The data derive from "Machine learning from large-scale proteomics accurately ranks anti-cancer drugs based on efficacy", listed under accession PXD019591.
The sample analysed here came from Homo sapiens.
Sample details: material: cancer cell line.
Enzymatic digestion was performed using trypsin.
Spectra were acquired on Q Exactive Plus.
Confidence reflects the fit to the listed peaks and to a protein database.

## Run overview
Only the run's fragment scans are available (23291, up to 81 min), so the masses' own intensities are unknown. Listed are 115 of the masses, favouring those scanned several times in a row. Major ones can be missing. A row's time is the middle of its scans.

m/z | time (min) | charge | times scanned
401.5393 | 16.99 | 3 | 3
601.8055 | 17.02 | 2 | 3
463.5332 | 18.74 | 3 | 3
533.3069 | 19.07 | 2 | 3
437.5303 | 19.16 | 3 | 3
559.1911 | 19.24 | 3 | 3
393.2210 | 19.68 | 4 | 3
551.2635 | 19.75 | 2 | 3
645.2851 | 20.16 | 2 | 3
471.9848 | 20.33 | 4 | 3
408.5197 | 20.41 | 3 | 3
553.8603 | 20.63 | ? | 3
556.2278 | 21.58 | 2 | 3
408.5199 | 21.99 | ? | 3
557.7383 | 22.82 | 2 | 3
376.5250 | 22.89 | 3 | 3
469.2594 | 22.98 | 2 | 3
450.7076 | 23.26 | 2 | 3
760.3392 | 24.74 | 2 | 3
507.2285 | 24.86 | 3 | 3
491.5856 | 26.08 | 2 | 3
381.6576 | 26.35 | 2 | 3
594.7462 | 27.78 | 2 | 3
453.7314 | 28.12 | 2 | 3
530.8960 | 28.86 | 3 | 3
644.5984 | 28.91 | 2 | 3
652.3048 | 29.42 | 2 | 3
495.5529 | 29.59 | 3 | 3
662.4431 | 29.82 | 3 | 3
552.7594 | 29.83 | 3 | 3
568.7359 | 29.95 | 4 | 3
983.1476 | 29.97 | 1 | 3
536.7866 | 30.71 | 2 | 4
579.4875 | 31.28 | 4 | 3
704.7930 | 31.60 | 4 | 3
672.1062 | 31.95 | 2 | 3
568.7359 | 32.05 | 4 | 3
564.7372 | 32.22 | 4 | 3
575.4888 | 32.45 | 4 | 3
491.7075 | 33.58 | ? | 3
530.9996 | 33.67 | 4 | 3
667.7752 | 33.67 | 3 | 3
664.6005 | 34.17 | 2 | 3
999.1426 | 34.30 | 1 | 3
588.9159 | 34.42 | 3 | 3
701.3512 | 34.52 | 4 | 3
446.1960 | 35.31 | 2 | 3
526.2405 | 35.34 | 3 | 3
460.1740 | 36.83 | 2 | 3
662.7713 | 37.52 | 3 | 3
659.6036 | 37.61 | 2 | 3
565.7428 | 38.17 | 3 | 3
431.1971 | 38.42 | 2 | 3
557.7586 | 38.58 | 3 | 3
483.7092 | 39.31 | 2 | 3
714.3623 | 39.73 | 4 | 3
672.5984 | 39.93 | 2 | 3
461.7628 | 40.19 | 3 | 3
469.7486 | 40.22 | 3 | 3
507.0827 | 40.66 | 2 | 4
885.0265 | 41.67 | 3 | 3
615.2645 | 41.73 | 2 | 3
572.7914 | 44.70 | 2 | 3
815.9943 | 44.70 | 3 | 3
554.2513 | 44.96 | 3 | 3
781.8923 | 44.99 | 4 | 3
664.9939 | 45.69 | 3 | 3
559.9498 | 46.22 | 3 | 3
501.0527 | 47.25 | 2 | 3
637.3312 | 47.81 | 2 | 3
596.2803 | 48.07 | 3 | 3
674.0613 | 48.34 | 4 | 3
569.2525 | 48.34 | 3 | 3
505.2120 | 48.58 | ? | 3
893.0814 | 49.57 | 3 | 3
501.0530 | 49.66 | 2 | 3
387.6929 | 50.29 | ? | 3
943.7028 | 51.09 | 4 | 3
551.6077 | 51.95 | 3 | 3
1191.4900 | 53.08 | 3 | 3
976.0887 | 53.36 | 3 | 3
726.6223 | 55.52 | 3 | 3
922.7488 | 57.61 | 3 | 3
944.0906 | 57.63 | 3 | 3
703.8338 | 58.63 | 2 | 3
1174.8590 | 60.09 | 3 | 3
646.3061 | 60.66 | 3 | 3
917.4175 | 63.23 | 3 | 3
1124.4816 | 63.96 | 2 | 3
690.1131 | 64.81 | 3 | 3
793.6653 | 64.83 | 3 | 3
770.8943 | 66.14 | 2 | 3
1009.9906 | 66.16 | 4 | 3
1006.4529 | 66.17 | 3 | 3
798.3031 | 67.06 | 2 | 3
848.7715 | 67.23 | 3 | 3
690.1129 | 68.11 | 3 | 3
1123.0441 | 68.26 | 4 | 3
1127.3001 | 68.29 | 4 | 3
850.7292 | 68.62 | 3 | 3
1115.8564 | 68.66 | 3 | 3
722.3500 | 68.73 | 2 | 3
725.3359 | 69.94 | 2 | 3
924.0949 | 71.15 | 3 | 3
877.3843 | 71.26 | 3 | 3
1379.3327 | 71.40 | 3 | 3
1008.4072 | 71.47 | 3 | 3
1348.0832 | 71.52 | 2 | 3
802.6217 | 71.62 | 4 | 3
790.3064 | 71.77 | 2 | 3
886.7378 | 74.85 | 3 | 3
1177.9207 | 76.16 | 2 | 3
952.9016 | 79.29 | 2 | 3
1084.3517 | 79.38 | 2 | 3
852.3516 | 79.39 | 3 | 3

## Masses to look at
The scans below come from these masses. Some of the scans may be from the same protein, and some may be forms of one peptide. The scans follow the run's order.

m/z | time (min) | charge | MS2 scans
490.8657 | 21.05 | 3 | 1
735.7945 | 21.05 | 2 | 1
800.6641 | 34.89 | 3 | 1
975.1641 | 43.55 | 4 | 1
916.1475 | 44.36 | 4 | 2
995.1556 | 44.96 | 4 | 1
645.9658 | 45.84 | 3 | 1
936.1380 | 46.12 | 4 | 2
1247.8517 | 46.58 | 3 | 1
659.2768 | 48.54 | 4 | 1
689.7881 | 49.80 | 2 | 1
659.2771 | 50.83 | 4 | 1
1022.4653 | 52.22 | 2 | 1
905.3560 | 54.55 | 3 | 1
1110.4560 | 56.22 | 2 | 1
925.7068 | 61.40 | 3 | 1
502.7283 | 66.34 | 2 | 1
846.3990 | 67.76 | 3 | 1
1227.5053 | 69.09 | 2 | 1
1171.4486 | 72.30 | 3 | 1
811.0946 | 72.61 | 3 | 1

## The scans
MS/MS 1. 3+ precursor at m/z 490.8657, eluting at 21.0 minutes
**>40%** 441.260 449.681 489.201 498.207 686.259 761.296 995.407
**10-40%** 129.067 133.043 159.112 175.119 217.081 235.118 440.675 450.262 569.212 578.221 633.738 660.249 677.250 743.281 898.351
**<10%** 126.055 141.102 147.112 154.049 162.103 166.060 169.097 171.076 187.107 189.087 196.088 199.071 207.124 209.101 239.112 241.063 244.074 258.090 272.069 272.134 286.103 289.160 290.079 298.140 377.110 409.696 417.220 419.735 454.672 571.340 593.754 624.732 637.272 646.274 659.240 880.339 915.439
Best hit: VSEC[+57.0215]PHTY[+79.9663]QNR
Estimated confidence: 99%
From: Receptor-type tyrosine-protein kinase FLT3 (FLT3, P36888)
Fragment matches: 498.207 y7^2 | 995.407 y7 | 449.681 y6^2 | 761.296 y5 | 686.259 y10^2 | 489.201 y7-H2O^2 | 440.675 y6-H2O^2 | 133.043 imm. C(cam) | 578.221 y8^2 | 898.351 y6 | 159.112 a2 | 235.118 PH internal | 660.249 y4 | 633.738 y9-H2O^2 | 677.250 y10-H2O^2 | 569.212 y8-H2O^2 | 175.119 y1 | 743.281 y5-H2O | 217.081 SE internal | 189.087 SE-CO internal | 377.110 SEC[+57.0215] internal | 207.124 PH-CO internal | 187.107 b2 | 290.079 EC[+57.0215] internal | 417.220 y3 | 880.339 y6-H2O | 289.160 y2 | 199.071 SE-H2O internal | 272.069 EC[+57.0215]-H2O internal | 258.090 C[+57.0215]P internal | 169.097 b2-H2O | 272.134 y2-NH3 | 239.112 HT internal | 298.140 b3-H2O

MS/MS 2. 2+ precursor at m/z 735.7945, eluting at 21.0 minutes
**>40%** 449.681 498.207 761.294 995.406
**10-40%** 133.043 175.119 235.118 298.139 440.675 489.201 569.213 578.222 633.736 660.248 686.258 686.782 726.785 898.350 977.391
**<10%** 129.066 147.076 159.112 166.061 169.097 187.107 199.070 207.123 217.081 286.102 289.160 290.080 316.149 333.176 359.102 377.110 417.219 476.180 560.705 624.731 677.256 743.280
Same neutral mass as scan 1, in a different charge state and at about the same time. Recurring here: that scan's y4, y5, y6, y6^2, y7, y7^2, y8^2 and y10^2.
Best hit: VSEC[+57.0215]PHTY[+79.9663]QNR
Estimated confidence: 99%
From: Receptor-type tyrosine-protein kinase FLT3 (FLT3, P36888)
Fragment matches: 995.406 y7 | 498.207 y7^2 | 449.681 y6^2 | 761.294 y5 | 686.258 y10^2 | 726.785 p-H2O^2 | 898.350 y6 | 489.201 y7-H2O^2 | 633.736 y9-H2O^2 | 660.248 y4 | 298.139 b3-H2O | 440.675 y6-H2O^2 | 578.222 y8^2 | 569.213 y8-H2O^2 | 235.118 PH internal | 133.043 imm. C(cam) | 977.391 y7-H2O | 175.119 y1 | 169.097 b2-H2O | 743.280 y5-H2O | 187.107 b2 | 290.080 EC[+57.0215] internal | 377.110 SEC[+57.0215] internal | 677.256 y10-H2O^2 | 159.112 a2 | 207.123 PH-CO internal | 476.180 b4 | 199.070 SE-H2O internal | 417.219 y3 | 316.149 b3 | 217.081 SE internal | 289.160 y2 | 359.102 SEC[+57.0215]-H2O internal

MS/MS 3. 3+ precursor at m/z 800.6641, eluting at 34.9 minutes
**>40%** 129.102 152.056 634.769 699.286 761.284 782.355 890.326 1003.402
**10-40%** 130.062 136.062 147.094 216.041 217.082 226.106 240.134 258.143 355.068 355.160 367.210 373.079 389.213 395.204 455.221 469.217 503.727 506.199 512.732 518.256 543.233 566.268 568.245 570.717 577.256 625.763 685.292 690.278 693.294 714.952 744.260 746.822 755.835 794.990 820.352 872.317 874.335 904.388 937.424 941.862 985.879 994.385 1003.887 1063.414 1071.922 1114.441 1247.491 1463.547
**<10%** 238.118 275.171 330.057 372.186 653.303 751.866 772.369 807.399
Best hit: SGLHGNSFHSEDEIEY[+79.9663]ENQK
Estimated confidence: 99%
From: Receptor-type tyrosine-protein kinase FLT3 (FLT3, P36888)
Fragment matches: 699.286 b13^2 | 634.769 b12^2 | 1003.402 y7 | 129.102 y1-H2O | 890.326 y6 | 782.355 b8-H2O | 761.284 y5 | 820.352 b15^2 | 469.217 b9^2 | 1463.547 y11 | 395.204 b4 | 258.143 b3 | 755.835 b14^2 | 872.317 y6-H2O | 389.213 y3 | 512.732 b10^2 | 937.424 b9 | 1114.441 y8-H2O | 1247.491 y9 | 367.210 a4 | 690.278 b13-H2O^2 | 994.385 y16-H2O^2 | 714.952 y17^3 | 794.990 p-NH3^3 | 577.256 b11^2 | 518.256 y4 | 373.079 EY[+79.9663] internal | 568.245 b11-H2O^2 | 625.763 b12-H2O^2 | 355.068 EY[+79.9663]-H2O internal | 503.727 b10-H2O^2 | 1071.922 y17^2 | 566.268 b6 | 874.335 y13^2 | 744.260 y5-NH3 | 1063.414 b18^2 | 941.862 b16^2 | 216.041 imm. Y(ph) | 240.134 b3-H2O | 217.082 SE internal | 746.822 b14-H2O^2 | 653.303 b7 | 372.186 y3-NH3 | 275.171 y2

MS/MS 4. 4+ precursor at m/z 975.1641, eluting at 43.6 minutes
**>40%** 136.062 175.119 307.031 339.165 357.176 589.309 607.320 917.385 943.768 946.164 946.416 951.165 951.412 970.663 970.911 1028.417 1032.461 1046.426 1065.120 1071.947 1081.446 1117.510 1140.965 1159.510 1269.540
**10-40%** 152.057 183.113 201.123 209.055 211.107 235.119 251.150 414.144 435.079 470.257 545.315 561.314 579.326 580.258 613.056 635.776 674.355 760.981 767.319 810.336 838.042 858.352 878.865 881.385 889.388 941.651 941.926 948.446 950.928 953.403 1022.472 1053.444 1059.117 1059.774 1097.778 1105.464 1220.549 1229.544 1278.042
Best hit: EVQIHPDSDQIS[+79.9663]GLHGNSFHSEDEIEY[+79.9663]ENQKR
Estimated confidence: 50%
Next best: EVQIHPDSDQISGLHGNS[+79.9663]FHSEDEIEY[+79.9663]ENQKR (confidence 20%); EVQIHPDS[+79.9663]DQISGLHGNSFHSEDEIEY[+79.9663]ENQKR (confidence 20%)
Too few site-determining ions to place the modification firmly.
From: Receptor-type tyrosine-protein kinase FLT3 (FLT3, P36888)
Fragment matches for the first candidate: 357.176 b3 | 1046.426 y7 | 607.320 b5 | 339.165 b3-H2O | 970.911 p-NH3^4 | 970.663 p-H2O^4 | 1140.965 y18-H2O^2 | 1269.540 y21-H3PO4^2 | 917.385 y6 | 1081.446 y17^2 | 175.119 y1 | 1028.417 y7-H2O | 951.412 b25^3 | 589.309 b5-H2O | 1159.510 y8 | 579.326 a5 | 470.257 b4 | 201.123 a2 | 545.315 y4 | 1097.778 y27^3 | 235.119 HP internal | 810.336 y12^2 | 211.107 b2-H2O | 674.355 y5 | 635.776 y9-H2O^2 | 1022.472 b19-H3PO4^2 | 878.865 y13^2 | 580.258 y8^2 | 251.150 IH internal

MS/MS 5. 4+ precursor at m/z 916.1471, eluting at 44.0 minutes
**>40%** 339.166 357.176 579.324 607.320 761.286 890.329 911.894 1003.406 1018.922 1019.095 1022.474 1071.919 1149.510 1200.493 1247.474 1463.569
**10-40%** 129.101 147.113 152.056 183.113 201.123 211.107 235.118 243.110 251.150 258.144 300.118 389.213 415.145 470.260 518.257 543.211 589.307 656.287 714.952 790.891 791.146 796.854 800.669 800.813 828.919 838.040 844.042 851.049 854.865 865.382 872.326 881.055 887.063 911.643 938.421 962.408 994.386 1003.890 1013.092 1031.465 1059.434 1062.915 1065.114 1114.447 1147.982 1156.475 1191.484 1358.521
Relative to scan 3, the neutral mass is about 1261.59 Da heavier. Shared peaks include scan 3's y4, y5, y6, y7, y9, y11, y17^2 and y17^3.
Best hit: EVQIHPDSDQISGLHGNSFHSEDEIEY[+79.9663]ENQK
Estimated confidence: 99%
From: Receptor-type tyrosine-protein kinase FLT3 (FLT3, P36888)
Fragment matches: 1003.406 y7 | 357.176 b3 | 890.329 y6 | 339.166 b3-H2O | 607.320 b5 | 1200.493 y20^2 | 1022.474 b19-H2O^2 | 1071.919 y17^2 | 761.286 y5 | 1149.510 b10 | 1247.474 y9 | 911.894 p-NH3^4 | 1019.095 y26^3 | 1463.569 y11 | 579.324 a5 | 1114.447 y8-H2O | 389.213 y3 | 1191.484 y20-H2O^2 | 470.260 b4 | 201.123 a2 | 887.063 b24^3 | 800.813 y12^2 | 589.307 b5-H2O | 1147.982 y19-H2O^2 | 911.643 p-H2O^4 | 129.101 y1-H2O | 258.144 y2-NH3 | 1062.915 y17-H2O^2 | 518.257 y4 | 1031.465 b19^2 | 235.118 HP internal | 872.326 y6-H2O | 828.919 b15^2 | 211.107 b2-H2O | 147.113 y1 | 714.952 y17^3 | 881.055 y22^3 | 994.386 y16-H2O^2 | 251.150 IH internal | 415.145 PDSD internal | 844.042 b23^3 | 800.669 y20^3 | 656.287 PDSDQI internal | 243.110 NQ internal | 1358.521 y10-H2O | 300.118 PDS internal

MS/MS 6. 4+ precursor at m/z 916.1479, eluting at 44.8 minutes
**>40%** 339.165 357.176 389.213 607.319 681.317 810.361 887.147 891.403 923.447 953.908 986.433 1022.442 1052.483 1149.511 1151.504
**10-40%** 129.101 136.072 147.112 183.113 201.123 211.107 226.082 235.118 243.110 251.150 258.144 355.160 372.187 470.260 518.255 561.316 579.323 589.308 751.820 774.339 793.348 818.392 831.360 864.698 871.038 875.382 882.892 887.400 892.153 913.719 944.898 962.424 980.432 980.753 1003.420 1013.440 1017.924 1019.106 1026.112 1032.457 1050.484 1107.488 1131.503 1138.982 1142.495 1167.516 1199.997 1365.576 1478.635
The same precursor as scan 5. A modification may sit on another residue here, which would move the fragments between the two sites. The peaks in common include that scan's b3, b4, b5, b10, y1, y3 and y4.
Best hit: EVQIHPDSDQISGLHGNSFHS[+79.9663]EDEIEYENQK
Estimated confidence: 95%
From: Receptor-type tyrosine-protein kinase FLT3 (FLT3, P36888)
Fragment matches: 357.176 b3 | 339.165 b3-H2O | 607.319 b5 | 810.361 y6 | 681.317 y5 | 1149.511 b10 | 1151.504 y20-H3PO4^2 | 389.213 y3 | 923.447 y7 | 1052.483 y8 | 579.323 a5 | 201.123 a2 | 589.308 b5-H2O | 1167.516 y9 | 470.260 b4 | 129.101 y1-H2O | 518.255 y4 | 1365.576 y11-H3PO4 | 1131.503 b10-H2O | 258.144 y2-NH3 | 751.820 y12-H3PO4^2 | 243.110 NQ internal | 211.107 b2-H2O | 251.150 IH internal | 913.719 b24^3 | 372.187 y3-NH3 | 235.118 HP internal | 147.112 y1

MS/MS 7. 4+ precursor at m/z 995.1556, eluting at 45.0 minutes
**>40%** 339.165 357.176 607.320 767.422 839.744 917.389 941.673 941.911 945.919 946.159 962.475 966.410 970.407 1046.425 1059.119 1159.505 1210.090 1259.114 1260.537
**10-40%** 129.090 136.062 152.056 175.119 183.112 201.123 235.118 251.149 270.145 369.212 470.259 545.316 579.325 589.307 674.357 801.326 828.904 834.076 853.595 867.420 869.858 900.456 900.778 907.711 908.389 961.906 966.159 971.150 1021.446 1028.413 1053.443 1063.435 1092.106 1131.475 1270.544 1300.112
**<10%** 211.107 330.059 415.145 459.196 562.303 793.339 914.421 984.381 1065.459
Best hit: EVQIHPDSDQISGLHGNS[+79.9663]FHS[+79.9663]EDEIEY[+79.9663]ENQKR
Estimated confidence: 45%
Next best: EVQIHPDSDQIS[+79.9663]GLHGNSFHS[+79.9663]EDEIEY[+79.9663]ENQKR (confidence 25%); EVQIHPDS[+79.9663]DQISGLHGNSFHS[+79.9663]EDEIEY[+79.9663]ENQKR (confidence 10%)
Too few site-determining ions to place the modification firmly.
From: Receptor-type tyrosine-protein kinase FLT3 (FLT3, P36888)
Fragment matches for the first candidate: 357.176 b3 | 607.320 b5 | 339.165 b3-H2O | 1046.425 y7 | 917.389 y6 | 1159.505 y8 | 175.119 y1 | 579.325 a5 | 1131.475 b20-NH3^2 | 1028.413 y7-H2O | 545.316 y4 | 1021.446 b9 | 470.259 b4 | 1270.544 y9-H2O | 674.357 y5 | 201.123 a2 | 589.307 b5-H2O | 828.904 b15^2 | 801.326 y12-H3PO4^2 | 869.858 y13-H3PO4^2 | 914.421 b17^2 | 415.145 PDSD internal | 459.196 y6^2 | 211.107 b2-H2O

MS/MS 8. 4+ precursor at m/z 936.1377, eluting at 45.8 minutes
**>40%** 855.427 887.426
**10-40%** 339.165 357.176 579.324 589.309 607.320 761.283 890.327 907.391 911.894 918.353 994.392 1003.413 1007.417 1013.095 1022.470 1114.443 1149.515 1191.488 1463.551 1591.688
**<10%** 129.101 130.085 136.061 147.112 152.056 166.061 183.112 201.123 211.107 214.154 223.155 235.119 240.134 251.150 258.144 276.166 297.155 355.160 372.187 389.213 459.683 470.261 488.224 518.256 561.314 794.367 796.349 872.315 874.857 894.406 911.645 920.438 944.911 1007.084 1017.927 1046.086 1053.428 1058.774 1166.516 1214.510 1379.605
Compared with scan 6, this peptide measures about 79.96 Da heavier. Shared peaks include that scan's b3, b4, b5, b10, y1, y3 and y4. Moved by the same mass: scan 6's y5 to 761.283, y6 to 890.327, y7 to 1003.413.
Best hit: EVQIHPDSDQISGLHGNS[+79.9663]FHSEDEIEY[+79.9663]ENQK
Estimated confidence: 70%
Next best: EVQIHPDSDQIS[+79.9663]GLHGNSFHSEDEIEY[+79.9663]ENQK (confidence 15%)
Too few site-determining ions to place the modification firmly.
From: Receptor-type tyrosine-protein kinase FLT3 (FLT3, P36888)
Fragment matches for the first candidate: 357.176 b3 | 1003.413 y7 | 890.327 y6 | 607.320 b5 | 339.165 b3-H2O | 911.894 p-H3PO4^4 13C | 1463.551 y11 | 761.283 y5 | 1149.515 b10 | 1114.443 y8-H2O | 1191.488 y20-H3PO4^2 | 1022.470 b19-H3PO4^2 | 589.309 b5-H2O | 994.392 y16-H3PO4^2 | 579.324 a5 | 129.101 y1-H2O | 911.645 p-H3PO4^4 | 389.213 y3 | 258.144 y2-NH3 | 201.123 a2 | 211.107 b2-H2O | 470.261 b4 | 147.112 y1 | 872.315 y6-H2O | 518.256 y4 | 130.085 y1-NH3 | 372.187 y3-NH3

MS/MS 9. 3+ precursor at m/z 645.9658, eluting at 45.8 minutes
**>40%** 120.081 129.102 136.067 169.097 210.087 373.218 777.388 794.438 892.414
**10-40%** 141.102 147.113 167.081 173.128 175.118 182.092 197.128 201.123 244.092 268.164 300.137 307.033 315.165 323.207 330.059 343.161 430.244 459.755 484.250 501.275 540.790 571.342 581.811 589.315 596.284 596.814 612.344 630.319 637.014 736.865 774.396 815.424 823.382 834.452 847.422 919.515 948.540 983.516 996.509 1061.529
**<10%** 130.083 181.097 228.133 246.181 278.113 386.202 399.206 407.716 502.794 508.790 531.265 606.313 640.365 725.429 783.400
Best hit: KYGGIST[+79.9663]ASVDFEQPTR
Estimated confidence: 50%
Next best: KYGGISTAS[+79.9663]VDFEQPTR (confidence 30%); KYGGIS[+79.9663]TASVDFEQPTR (confidence 20%)
Too few site-determining ions to place the modification firmly.
From: RNA-binding protein 10 (RBM10, P98175)
Fragment matches for the first candidate: 892.414 y7 | 373.218 y3 | 777.388 y6 | 120.081 imm. F | 630.319 y5 | 501.275 y4 | 175.118 y1 | 1061.529 b11-H3PO4 | 847.422 b9-H3PO4 | 315.165 GGIS internal | 484.250 y4-NH3 | 278.113 YGG internal | 531.265 b11-H3PO4^2 | 228.133 GGI internal

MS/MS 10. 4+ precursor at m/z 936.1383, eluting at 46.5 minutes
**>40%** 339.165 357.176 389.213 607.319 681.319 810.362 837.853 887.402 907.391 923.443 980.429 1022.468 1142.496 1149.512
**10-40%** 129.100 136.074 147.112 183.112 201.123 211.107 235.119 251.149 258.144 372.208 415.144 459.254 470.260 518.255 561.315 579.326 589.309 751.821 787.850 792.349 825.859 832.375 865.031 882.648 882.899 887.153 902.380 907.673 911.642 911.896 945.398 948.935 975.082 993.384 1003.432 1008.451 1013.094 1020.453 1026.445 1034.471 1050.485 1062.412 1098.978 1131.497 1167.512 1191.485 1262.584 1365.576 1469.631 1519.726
Relative to scan 6, this peptide measures about 79.96 Da heavier. The peaks in common include that scan's b10, y1, y3, y4, y5, y6, y7 and y9.
Best hit: EVQIHPDSDQISGLHGNS[+79.9663]FHS[+79.9663]EDEIEYENQK
Estimated confidence: 65%
Next best: EVQIHPDSDQIS[+79.9663]GLHGNSFHS[+79.9663]EDEIEYENQK (confidence 30%)
Too few site-determining ions to place the modification firmly.
From: Receptor-type tyrosine-protein kinase FLT3 (FLT3, P36888)
Fragment matches for the first candidate: 357.176 b3 | 607.319 b5 | 681.319 y5 | 810.362 y6 | 339.165 b3-H2O | 1149.512 b10 | 923.443 y7 | 389.213 y3 | 1022.468 b19-H3PO4^2 | 911.896 p-H3PO4^4 13C | 579.326 a5 | 911.642 p-H3PO4^4 | 589.309 b5-H2O | 129.100 y1-H2O | 201.123 a2 | 1167.512 y9 | 470.260 b4 | 1365.576 y11-H3PO4 | 1191.485 y20-H3PO4^2 | 211.107 b2-H2O | 1131.497 b10-H2O | 792.349 y6-H2O | 258.144 y2-NH3 | 235.119 HP internal | 251.149 IH internal | 518.255 y4 | 1034.471 y8-H2O | 147.112 y1 | 1519.726 b14 | 948.935 b18-H3PO4^2 | 751.821 y12-H3PO4^2 | 136.074 imm. Y | 1262.584 b11 | 415.144 PDSD internal

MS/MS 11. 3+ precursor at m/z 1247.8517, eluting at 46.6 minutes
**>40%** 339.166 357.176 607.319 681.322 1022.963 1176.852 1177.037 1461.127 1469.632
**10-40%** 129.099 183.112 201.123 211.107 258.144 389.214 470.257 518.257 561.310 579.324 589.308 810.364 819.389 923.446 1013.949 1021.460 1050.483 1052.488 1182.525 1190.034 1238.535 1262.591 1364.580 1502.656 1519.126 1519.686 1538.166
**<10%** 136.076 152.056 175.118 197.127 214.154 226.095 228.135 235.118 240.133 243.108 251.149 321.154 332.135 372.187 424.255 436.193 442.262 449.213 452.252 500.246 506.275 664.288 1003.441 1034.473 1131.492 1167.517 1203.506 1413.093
Best hit: EVQIHPDSDQIS[+79.9663]GLHGNSFHS[+79.9663]EDEIEYENQK
Estimated confidence: 45%
Next best: EVQIHPDSDQISGLHGNS[+79.9663]FHS[+79.9663]EDEIEYENQK (confidence 40%)
Too few site-determining ions to place the modification firmly.
From: Receptor-type tyrosine-protein kinase FLT3 (FLT3, P36888)
Fragment matches for the first candidate: 357.176 b3 | 607.319 b5 | 339.166 b3-H2O | 681.322 y5 | 579.324 a5 | 810.364 y6 | 589.308 b5-H2O | 389.214 y3 | 1021.460 b9 | 1052.488 y8 | 470.257 b4 | 518.257 y4 | 923.446 y7 | 1262.591 b11 | 1519.126 y26-H3PO4^2 | 258.144 y2-NH3 | 211.107 b2-H2O | 201.123 a2 | 1003.441 b9-H2O | 1167.517 y9 | 372.187 y3-NH3 | 1413.093 y24-H3PO4^2 | 1034.473 y8-H2O | 442.262 a4 | 235.118 HP internal | 664.288 y5-NH3 | 251.149 IH internal | 243.108 NQ internal | 452.252 b4-H2O | 228.135 VQ internal | 500.246 y4-H2O | 136.076 imm. Y

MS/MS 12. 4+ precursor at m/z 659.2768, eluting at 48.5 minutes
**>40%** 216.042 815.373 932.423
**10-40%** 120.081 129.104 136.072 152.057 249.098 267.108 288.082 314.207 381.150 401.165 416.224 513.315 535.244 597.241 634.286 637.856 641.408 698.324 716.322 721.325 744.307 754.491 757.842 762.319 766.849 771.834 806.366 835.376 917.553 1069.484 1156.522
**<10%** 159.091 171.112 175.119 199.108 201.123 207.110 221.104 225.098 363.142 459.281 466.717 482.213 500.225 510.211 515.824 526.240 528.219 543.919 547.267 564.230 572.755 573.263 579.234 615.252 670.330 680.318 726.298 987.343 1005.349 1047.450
Best hit: EHNFSFY[+79.9663]PTFQSHPNSSMPGSR
Estimated confidence: 98%
From: Receptor-type tyrosine-protein kinase FLT3 (FLT3, P36888)
Fragment matches: 932.423 y9 | 216.042 imm. Y(ph) | 815.373 y15^2 | 716.322 y13^2 | 120.081 imm. F | 416.224 y4 | 766.849 y14^2 | 744.307 b6-H2O | 762.319 b6 | 267.108 b2 | 597.241 b5-H2O | 1156.522 y11 | 721.325 y7 | 806.366 y15-H2O^2 | 698.324 PTFQSH internal | 757.842 y14-H2O^2 | 249.098 b2-H2O | 1069.484 y10 | 381.150 b3 | 835.376 y8 | 535.244 y10^2 | 510.211 b4-H2O | 987.343 b7-H2O | 171.112 PT-CO internal | 1005.349 b7 | 175.119 y1 | 615.252 b5 | 363.142 b3-H2O | 543.919 y15^3 | 466.717 y9^2 | 199.108 PT internal | 526.240 y10-H2O^2 | 528.219 b4 | 225.098 SH internal | 547.267 y5 | 500.225 a4

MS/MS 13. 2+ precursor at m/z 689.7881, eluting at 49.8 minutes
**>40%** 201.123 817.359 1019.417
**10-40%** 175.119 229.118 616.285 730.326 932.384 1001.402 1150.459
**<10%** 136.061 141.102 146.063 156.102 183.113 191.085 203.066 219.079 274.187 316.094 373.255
Best hit: DIMSDSNY[+79.9663]VVR
Estimated confidence: 99%
From: Receptor-type tyrosine-protein kinase FLT3 (FLT3, P36888)
Fragment matches: 201.123 a2 | 1019.417 y8 | 817.359 y6 | 229.118 b2 | 932.384 y7 | 1150.459 y9 | 175.119 y1 | 730.326 y5 | 1001.402 y8-H2O | 616.285 y4 | 274.187 y2 | 191.085 MS-CO internal | 219.079 MS internal | 373.255 y3 | 203.066 SD internal

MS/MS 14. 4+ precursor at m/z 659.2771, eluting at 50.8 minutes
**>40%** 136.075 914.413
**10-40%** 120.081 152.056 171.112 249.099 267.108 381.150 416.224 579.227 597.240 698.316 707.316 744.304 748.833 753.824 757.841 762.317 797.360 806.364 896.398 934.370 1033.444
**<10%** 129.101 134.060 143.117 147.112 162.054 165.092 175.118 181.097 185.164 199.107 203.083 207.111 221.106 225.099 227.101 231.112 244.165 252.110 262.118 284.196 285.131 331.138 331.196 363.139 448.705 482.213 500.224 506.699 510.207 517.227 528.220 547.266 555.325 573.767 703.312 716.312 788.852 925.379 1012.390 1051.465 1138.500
The same precursor as scan 12, but 2 min later. A modification may sit on another residue here, which would move the fragments between the two sites. The peaks in common include that scan's b2, b3, b4, b6, y1, y4 and y5.
Best hit: EHNFSFYPTFQSHPNSS[+79.9663]MPGSR
Estimated confidence: 60%
Next best: EHNFSFYPTFQSHPNS[+79.9663]SMPGSR (confidence 40%)
Too few site-determining ions to place the modification firmly.
From: Receptor-type tyrosine-protein kinase FLT3 (FLT3, P36888)
Fragment matches for the first candidate: 136.075 imm. Y | 914.413 y9-H3PO4 | 120.081 imm. F | 806.364 y15-H3PO4^2 | 744.304 b6-H2O | 762.317 b6 | 416.224 y4 | 597.240 b5-H2O | 707.316 y13-H3PO4^2 | 757.841 y14-H3PO4^2 | 267.108 b2 | 171.112 PT-CO internal | 381.150 b3 | 249.099 b2-H2O | 547.266 y5 | 925.379 b7 | 510.207 b4-H2O | 1138.500 y11-H3PO4 | 199.107 PT internal | 1012.390 y9 | 703.312 y7-H3PO4 | 363.139 b3-H2O | 225.099 SH internal | 175.118 y1 | 528.220 b4 | 181.097 PT-H2O internal | 500.224 a4 | 1051.465 y10-H3PO4 | 506.699 y9^2 | 252.110 HN internal | 262.118 NF internal | 134.060 b2^2

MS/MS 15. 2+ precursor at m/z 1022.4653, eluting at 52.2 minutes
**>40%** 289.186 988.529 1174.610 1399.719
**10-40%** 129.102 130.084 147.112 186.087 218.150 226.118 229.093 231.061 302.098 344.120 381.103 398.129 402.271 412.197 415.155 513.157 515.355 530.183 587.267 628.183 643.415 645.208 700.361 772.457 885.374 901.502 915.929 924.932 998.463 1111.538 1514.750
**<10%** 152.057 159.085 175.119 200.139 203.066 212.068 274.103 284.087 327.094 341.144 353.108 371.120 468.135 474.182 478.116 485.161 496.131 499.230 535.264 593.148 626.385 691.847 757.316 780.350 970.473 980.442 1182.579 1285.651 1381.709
Best hit: DDANNDPQWSEEQLIAAK
Estimated confidence: 99%
From: Bifunctional phosphoribosylaminoimidazole carboxylase/phosphoribosylaminoimidazole succinocarboxamide synthetase (PAICS, P22234)
Fragment matches: 1399.719 y12 | 289.186 y3 | 988.529 y9 | 1174.610 y10 | 226.118 PQ internal | 231.061 b2 | 147.112 y1 | 700.361 y12^2 | 402.271 y4 | 218.150 y2 | 415.155 DANN internal | 628.183 b6-NH3 | 129.102 y1-H2O | 302.098 b3 | 344.120 NND internal | 645.208 b6 | 901.502 y8 | 772.457 y7 | 515.355 y5 | 398.129 b4-H2O | 412.197 PQW internal | 513.157 b5-NH3 | 643.415 y6 | 229.093 NN internal | 186.087 AN internal | 530.183 b5 | 130.084 y1-NH3 | 1514.750 y13 | 1285.651 y11-NH3 | 757.316 PQWSEE internal | 1381.709 y12-H2O | 691.847 y12-NH3^2 | 499.230 PQWS internal | 203.066 a2 | 341.144 DPQ internal | 626.385 y6-NH3 | 474.182 SEEQ internal | 274.103 a3 | 200.139 y2-H2O | 284.087 b3-H2O

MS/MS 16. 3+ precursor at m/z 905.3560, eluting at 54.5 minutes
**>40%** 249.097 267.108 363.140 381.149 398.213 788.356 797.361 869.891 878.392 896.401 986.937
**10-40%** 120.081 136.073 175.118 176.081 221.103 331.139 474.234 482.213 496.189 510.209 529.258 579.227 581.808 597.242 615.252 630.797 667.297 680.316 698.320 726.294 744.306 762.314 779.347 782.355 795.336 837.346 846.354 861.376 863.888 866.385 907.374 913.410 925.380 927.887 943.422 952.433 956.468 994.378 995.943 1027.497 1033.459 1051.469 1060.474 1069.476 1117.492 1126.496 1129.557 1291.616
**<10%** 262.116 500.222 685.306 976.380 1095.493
Best hit: EHNFSFYPTFQSHPNSS[+79.9663]MPGS[+79.9663]R
Estimated confidence: 40%
Next best: EHNFSFYPTFQSHPNS[+79.9663]SMPGS[+79.9663]R (confidence 30%); EHNFSFYPTFQS[+79.9663]HPNSSMPGS[+79.9663]R (confidence 15%)
Too few site-determining ions to place the modification firmly.
From: Receptor-type tyrosine-protein kinase FLT3 (FLT3, P36888)
Fragment matches for the first candidate: 267.108 b2 | 249.097 b2-H2O | 363.140 b3-H2O | 398.213 y4-H3PO4 | 381.149 b3 | 846.354 y15-H3PO4^2 | 994.378 y9-H3PO4 | 510.209 b4-H2O | 698.320 PTFQSH internal | 529.258 y5-H3PO4 | 597.242 b5-H2O | 925.380 b7 | 120.081 imm. F | 175.118 y1 | 744.306 b6-H2O | 907.374 b7-H2O | 615.252 b5 | 496.189 y4 | 474.234 PTFQ internal | 762.314 b6 | 927.887 y16-H3PO4^2 | 500.222 FQSH internal

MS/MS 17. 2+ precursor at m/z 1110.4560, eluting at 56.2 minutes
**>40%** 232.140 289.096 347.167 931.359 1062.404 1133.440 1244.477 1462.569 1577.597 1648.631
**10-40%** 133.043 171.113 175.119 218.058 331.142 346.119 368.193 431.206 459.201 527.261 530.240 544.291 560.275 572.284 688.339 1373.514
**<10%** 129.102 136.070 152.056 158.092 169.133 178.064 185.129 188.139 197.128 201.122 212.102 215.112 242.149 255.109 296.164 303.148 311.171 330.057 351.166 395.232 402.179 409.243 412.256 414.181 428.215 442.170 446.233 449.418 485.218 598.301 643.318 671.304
Best hit: LGC[+57.0215]QLADAEEAMY[+79.9663]QNVDGR
Estimated confidence: 99%
From: Receptor-type tyrosine-protein kinase FLT3 (FLT3, P36888)
Fragment matches: 1133.440 y9 | 232.140 y2 | 1462.569 y12 | 1577.597 y13 | 931.359 y7 | 1648.631 y14 | 289.096 C[+57.0215]Q internal | 1244.477 y10-H2O | 1062.404 y8 | 347.167 y3 | 1373.514 y11-H2O | 346.119 GC[+57.0215]Q internal | 459.201 b4 | 331.142 b3 | 560.275 y5 | 133.043 imm. C(cam) | 688.339 y6 | 572.284 b5 | 544.291 a5 | 218.058 GC[+57.0215] internal | 175.119 y1 | 431.206 a4 | 171.113 b2 | 671.304 y6-NH3 | 402.179 C[+57.0215]QL internal | 643.318 b6 | 242.149 QL internal | 446.233 y4 | 303.148 a3 | 428.215 QLAD internal | 442.170 b4-NH3 | 185.129 LA internal | 215.112 y2-NH3 | 158.092 y1-NH3

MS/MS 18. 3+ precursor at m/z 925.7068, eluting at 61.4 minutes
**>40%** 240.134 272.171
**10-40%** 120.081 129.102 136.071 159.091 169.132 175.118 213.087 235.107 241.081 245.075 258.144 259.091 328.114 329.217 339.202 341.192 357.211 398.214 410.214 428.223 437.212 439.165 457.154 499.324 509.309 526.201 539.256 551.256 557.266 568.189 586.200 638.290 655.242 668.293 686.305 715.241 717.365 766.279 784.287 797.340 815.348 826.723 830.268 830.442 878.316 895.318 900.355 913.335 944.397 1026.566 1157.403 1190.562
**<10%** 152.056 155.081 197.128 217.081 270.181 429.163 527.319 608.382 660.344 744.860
Best hit: GSLVGLVDYPDDEEEDEEEESS[+79.9663]PR
Estimated confidence: 98%
From: Serine/threonine-protein phosphatase 4 regulatory subunit 3B (PPP4R3B, Q5MIZ7)
Fragment matches: 272.171 y2 | 240.134 b3-H2O | 175.118 y1 | 328.114 PDD internal | 830.268 y13^2 | 258.144 b3 | 586.200 PDDEE internal | 457.154 PDDE internal | 428.223 y4-H3PO4 | 509.309 b6-H2O | 686.305 y6-H3PO4 | 1157.403 y9 | 815.348 y7-H3PO4 | 766.279 y6-H2O | 341.192 y3-H3PO4 | 259.091 EE internal | 784.287 y6 | 715.241 PDDEEE internal | 526.201 y4 | 499.324 a6 | 241.081 EE-H2O internal | 245.075 DE internal | 439.165 y3 | 655.242 y5 | 213.087 PD internal | 895.318 y7-H2O | 339.202 b4-H2O | 913.335 y7 | 557.266 y5-H3PO4 | 944.397 y8-H3PO4 | 357.211 b4 | 329.217 a4 | 270.181 LVG internal | 527.319 b6 | 608.382 b7-H2O | 217.081 ES internal

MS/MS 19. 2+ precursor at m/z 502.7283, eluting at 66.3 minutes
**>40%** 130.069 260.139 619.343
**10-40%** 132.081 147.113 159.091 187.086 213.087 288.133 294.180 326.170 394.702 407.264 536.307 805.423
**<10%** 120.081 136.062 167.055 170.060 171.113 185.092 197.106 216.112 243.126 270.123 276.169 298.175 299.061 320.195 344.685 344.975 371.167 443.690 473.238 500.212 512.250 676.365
Best hit: TWT[+79.9663]EIFK
Estimated confidence: 99%
From: Receptor-type tyrosine-protein kinase FLT3 (FLT3, P36888)
Fragment matches: 619.343 y5-H3PO4 | 260.139 a2 | 294.180 y2 | 805.423 y6-H3PO4 | 147.113 y1 | 159.091 imm. W | 288.133 b2 | 407.264 y3 | 536.307 y4 | 120.081 imm. F | 276.169 y2-H2O | 500.212 b4-H3PO4 | 371.167 b3-H3PO4 | 443.690 y6-NH3^2 | 270.123 b2-H2O

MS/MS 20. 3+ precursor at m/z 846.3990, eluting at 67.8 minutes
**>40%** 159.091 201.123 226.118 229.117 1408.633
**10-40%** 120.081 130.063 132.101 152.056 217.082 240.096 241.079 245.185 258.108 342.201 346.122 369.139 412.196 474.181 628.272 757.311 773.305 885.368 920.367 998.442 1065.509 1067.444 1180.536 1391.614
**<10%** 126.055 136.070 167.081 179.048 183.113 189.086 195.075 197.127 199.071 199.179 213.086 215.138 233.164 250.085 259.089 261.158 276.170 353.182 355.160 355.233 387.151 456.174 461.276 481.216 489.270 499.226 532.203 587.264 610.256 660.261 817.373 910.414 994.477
Best hit: VELFFKDDANNDPQWSEEQLI
Estimated confidence: 99%
From: Bifunctional phosphoribosylaminoimidazole carboxylase/phosphoribosylaminoimidazole succinocarboxamide synthetase (PAICS, P22234)
Fragment matches: 229.117 b2 | 226.118 PQ internal | 201.123 a2 | 1408.633 b12 | 159.091 imm. W | 245.185 y2 | 132.101 y1 | 342.201 b3 | 240.096 EQ-H2O internal | 258.108 EQ internal | 217.082 SE internal | 120.081 imm. F | 1391.614 b12-NH3 | 412.196 PQW internal | 346.122 SEE internal | 369.139 EEQ-H2O internal | 757.311 PQWSEE internal | 1065.509 b9 | 474.181 SEEQ internal | 628.272 PQWSE internal | 910.414 b15^2 | 994.477 b8 | 489.270 b4 | 461.276 a4 | 233.164 LF-CO internal | 261.158 LF internal | 499.226 PQWS internal | 189.086 SE-CO internal | 387.151 EEQ internal | 276.170 FK internal | 532.203 WSEE internal | 817.373 b14^2 | 199.071 SE-H2O internal | 213.086 DP internal | 355.233 y3-H2O

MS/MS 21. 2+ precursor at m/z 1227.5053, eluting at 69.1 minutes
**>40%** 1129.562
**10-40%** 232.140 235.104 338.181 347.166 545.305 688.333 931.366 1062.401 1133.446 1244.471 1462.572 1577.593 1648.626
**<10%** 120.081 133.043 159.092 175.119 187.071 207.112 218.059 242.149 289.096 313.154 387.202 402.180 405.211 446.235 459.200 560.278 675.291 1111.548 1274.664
Compared with scan 17, this peptide measures about 234.10 Da heavier. Shared peaks include scan 17's y5, y6, y7, y8, y9, y12, y13 and y14. Shifted by that mass: scan 17's b2 to 405.211 (b4 here).
Best hit: SFLGC[+57.0215]QLADAEEAMY[+79.9663]QNVDGR
Estimated confidence: 99%
From: Receptor-type tyrosine-protein kinase FLT3 (FLT3, P36888)
Fragment matches: 232.140 y2 | 1133.446 y9 | 1648.626 y14 | 1462.572 y12 | 1577.593 y13 | 931.366 y7 | 235.104 b2 | 688.333 y6 | 347.166 y3 | 1244.471 y10-H2O | 1062.401 y8 | 560.278 y5 | 459.200 LGC[+57.0215]Q internal | 289.096 C[+57.0215]Q internal | 207.112 a2 | 175.119 y1 | 218.059 GC[+57.0215] internal | 675.291 b6-H2O | 120.081 imm. F | 402.180 C[+57.0215]QL internal | 387.202 b4-H2O | 405.211 b4 | 446.235 y4 | 133.043 imm. C(cam) | 187.071 AD internal | 242.149 QL internal

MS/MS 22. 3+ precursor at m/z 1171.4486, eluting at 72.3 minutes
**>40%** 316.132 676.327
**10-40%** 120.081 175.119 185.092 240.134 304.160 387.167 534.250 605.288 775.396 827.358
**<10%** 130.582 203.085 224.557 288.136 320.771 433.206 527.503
Best hit: [+42.0106]-AAMAPGGS[+79.9663]GSGGGVNPFLSDS[+79.9663]DEDDDEVAATEER
Estimated confidence: 15%
Next best: [+42.0106]-AAMAPGGSGS[+79.9663]GGGVNPFLSDS[+79.9663]DEDDDEVAATEER (confidence 15%); [+42.0106]-AAMAPGGS[+79.9663]GSGGGVNPFLS[+79.9663]DSDEDDDEVAATEER (confidence 15%); [+42.0106]-AAMAPGGSGS[+79.9663]GGGVNPFLS[+79.9663]DSDEDDDEVAATEER (confidence 15%)
Too few site-determining ions to place the modification firmly.
From: RAB11-binding protein RELCH (RELCH, Q9P260), if the peptide is right
Fragment matches for the first candidate: 316.132 b3 | 676.327 y6 | 534.250 y4 | 605.288 y5 | 304.160 y2 | 185.092 b2 | 775.396 y7 | 175.119 y1 | 387.167 b4 | 120.081 imm. F | 288.136 a3 | 433.206 y3 | 203.085 AM internal

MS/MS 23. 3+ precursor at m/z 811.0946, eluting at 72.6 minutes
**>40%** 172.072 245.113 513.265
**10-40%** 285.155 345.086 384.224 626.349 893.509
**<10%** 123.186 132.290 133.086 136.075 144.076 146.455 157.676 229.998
Best hit: [+43.0058]-QIVEILTAYASAVGIGTTQVQPE
Estimated confidence: 40%
From: MICOS complex subunit MIC60 (IMMT, Q16891), if the peptide is right
Fragment matches: 245.113 y2 | 172.072 b1 | 513.265 b4 | 285.155 b2 | 384.224 b3 | 626.349 b5 | 893.509 b8-H2O | 144.076 a1 | 136.075 imm. Y

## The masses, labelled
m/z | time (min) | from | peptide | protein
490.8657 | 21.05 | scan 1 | VSEC[+57.0215]PHTY[+79.9663]QNR | FLT3
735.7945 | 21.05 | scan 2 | VSEC[+57.0215]PHTY[+79.9663]QNR | FLT3
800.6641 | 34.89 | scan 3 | SGLHGNSFHSEDEIEY[+79.9663]ENQK | FLT3
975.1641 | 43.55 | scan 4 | EVQIHPDSDQIS[+79.9663]GLHGNSFHSEDEIEY[+79.9663]ENQKR (site uncertain) | FLT3
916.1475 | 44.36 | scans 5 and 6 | EVQIHPDSDQISGLHGNSFHSEDEIEY[+79.9663]ENQK | FLT3
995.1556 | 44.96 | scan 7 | EVQIHPDSDQISGLHGNS[+79.9663]FHS[+79.9663]EDEIEY[+79.9663]ENQKR (site uncertain) | FLT3
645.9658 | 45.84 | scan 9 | KYGGIST[+79.9663]ASVDFEQPTR (site uncertain) | RBM10
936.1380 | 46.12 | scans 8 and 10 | EVQIHPDSDQISGLHGNS[+79.9663]FHSEDEIEY[+79.9663]ENQK (site uncertain) | FLT3
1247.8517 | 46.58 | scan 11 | EVQIHPDSDQIS[+79.9663]GLHGNSFHS[+79.9663]EDEIEYENQK (site uncertain) | FLT3
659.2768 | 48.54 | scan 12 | EHNFSFY[+79.9663]PTFQSHPNSSMPGSR | FLT3
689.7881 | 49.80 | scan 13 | DIMSDSNY[+79.9663]VVR | FLT3
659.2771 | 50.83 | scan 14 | EHNFSFYPTFQSHPNSS[+79.9663]MPGSR (site uncertain) | FLT3
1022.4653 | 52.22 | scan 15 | DDANNDPQWSEEQLIAAK | PAICS
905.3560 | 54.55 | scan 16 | EHNFSFYPTFQSHPNSS[+79.9663]MPGS[+79.9663]R (site uncertain) | FLT3
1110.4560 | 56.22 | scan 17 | LGC[+57.0215]QLADAEEAMY[+79.9663]QNVDGR | FLT3
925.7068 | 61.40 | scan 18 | GSLVGLVDYPDDEEEDEEEESS[+79.9663]PR | PPP4R3B
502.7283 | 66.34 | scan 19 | TWT[+79.9663]EIFK | FLT3
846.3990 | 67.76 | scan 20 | VELFFKDDANNDPQWSEEQLI | PAICS
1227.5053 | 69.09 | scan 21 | SFLGC[+57.0215]QLADAEEAMY[+79.9663]QNVDGR | FLT3
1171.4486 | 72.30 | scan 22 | [+42.0106]-AAMAPGGS[+79.9663]GSGGGVNPFLSDS[+79.9663]DEDDDEVAATEER (only a guess) | RELCH, if the peptide is right
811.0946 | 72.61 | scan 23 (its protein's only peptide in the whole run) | [+43.0058]-QIVEILTAYASAVGIGTTQVQPE (only a guess) | IMMT, if the peptide is right (rests on one peptide)

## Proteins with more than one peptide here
- Scans 1, 2, 3, 4, 5, 6, 7, 8, 10, 11, 12, 13, 14, 16, 17, 19 and 21: 9 peptides of Receptor-type tyrosine-protein kinase FLT3 (FLT3, P36888). These scans cover residues 713-773, 835-845 and 941-972 of its 993 residues.
- Scans 15 and 20: 2 peptides of Bifunctional phosphoribosylaminoimidazole carboxylase/phosphoribosylaminoimidazole succinocarboxamide synthetase (PAICS, P22234). These scans cover residues 126-149 of its 425 residues.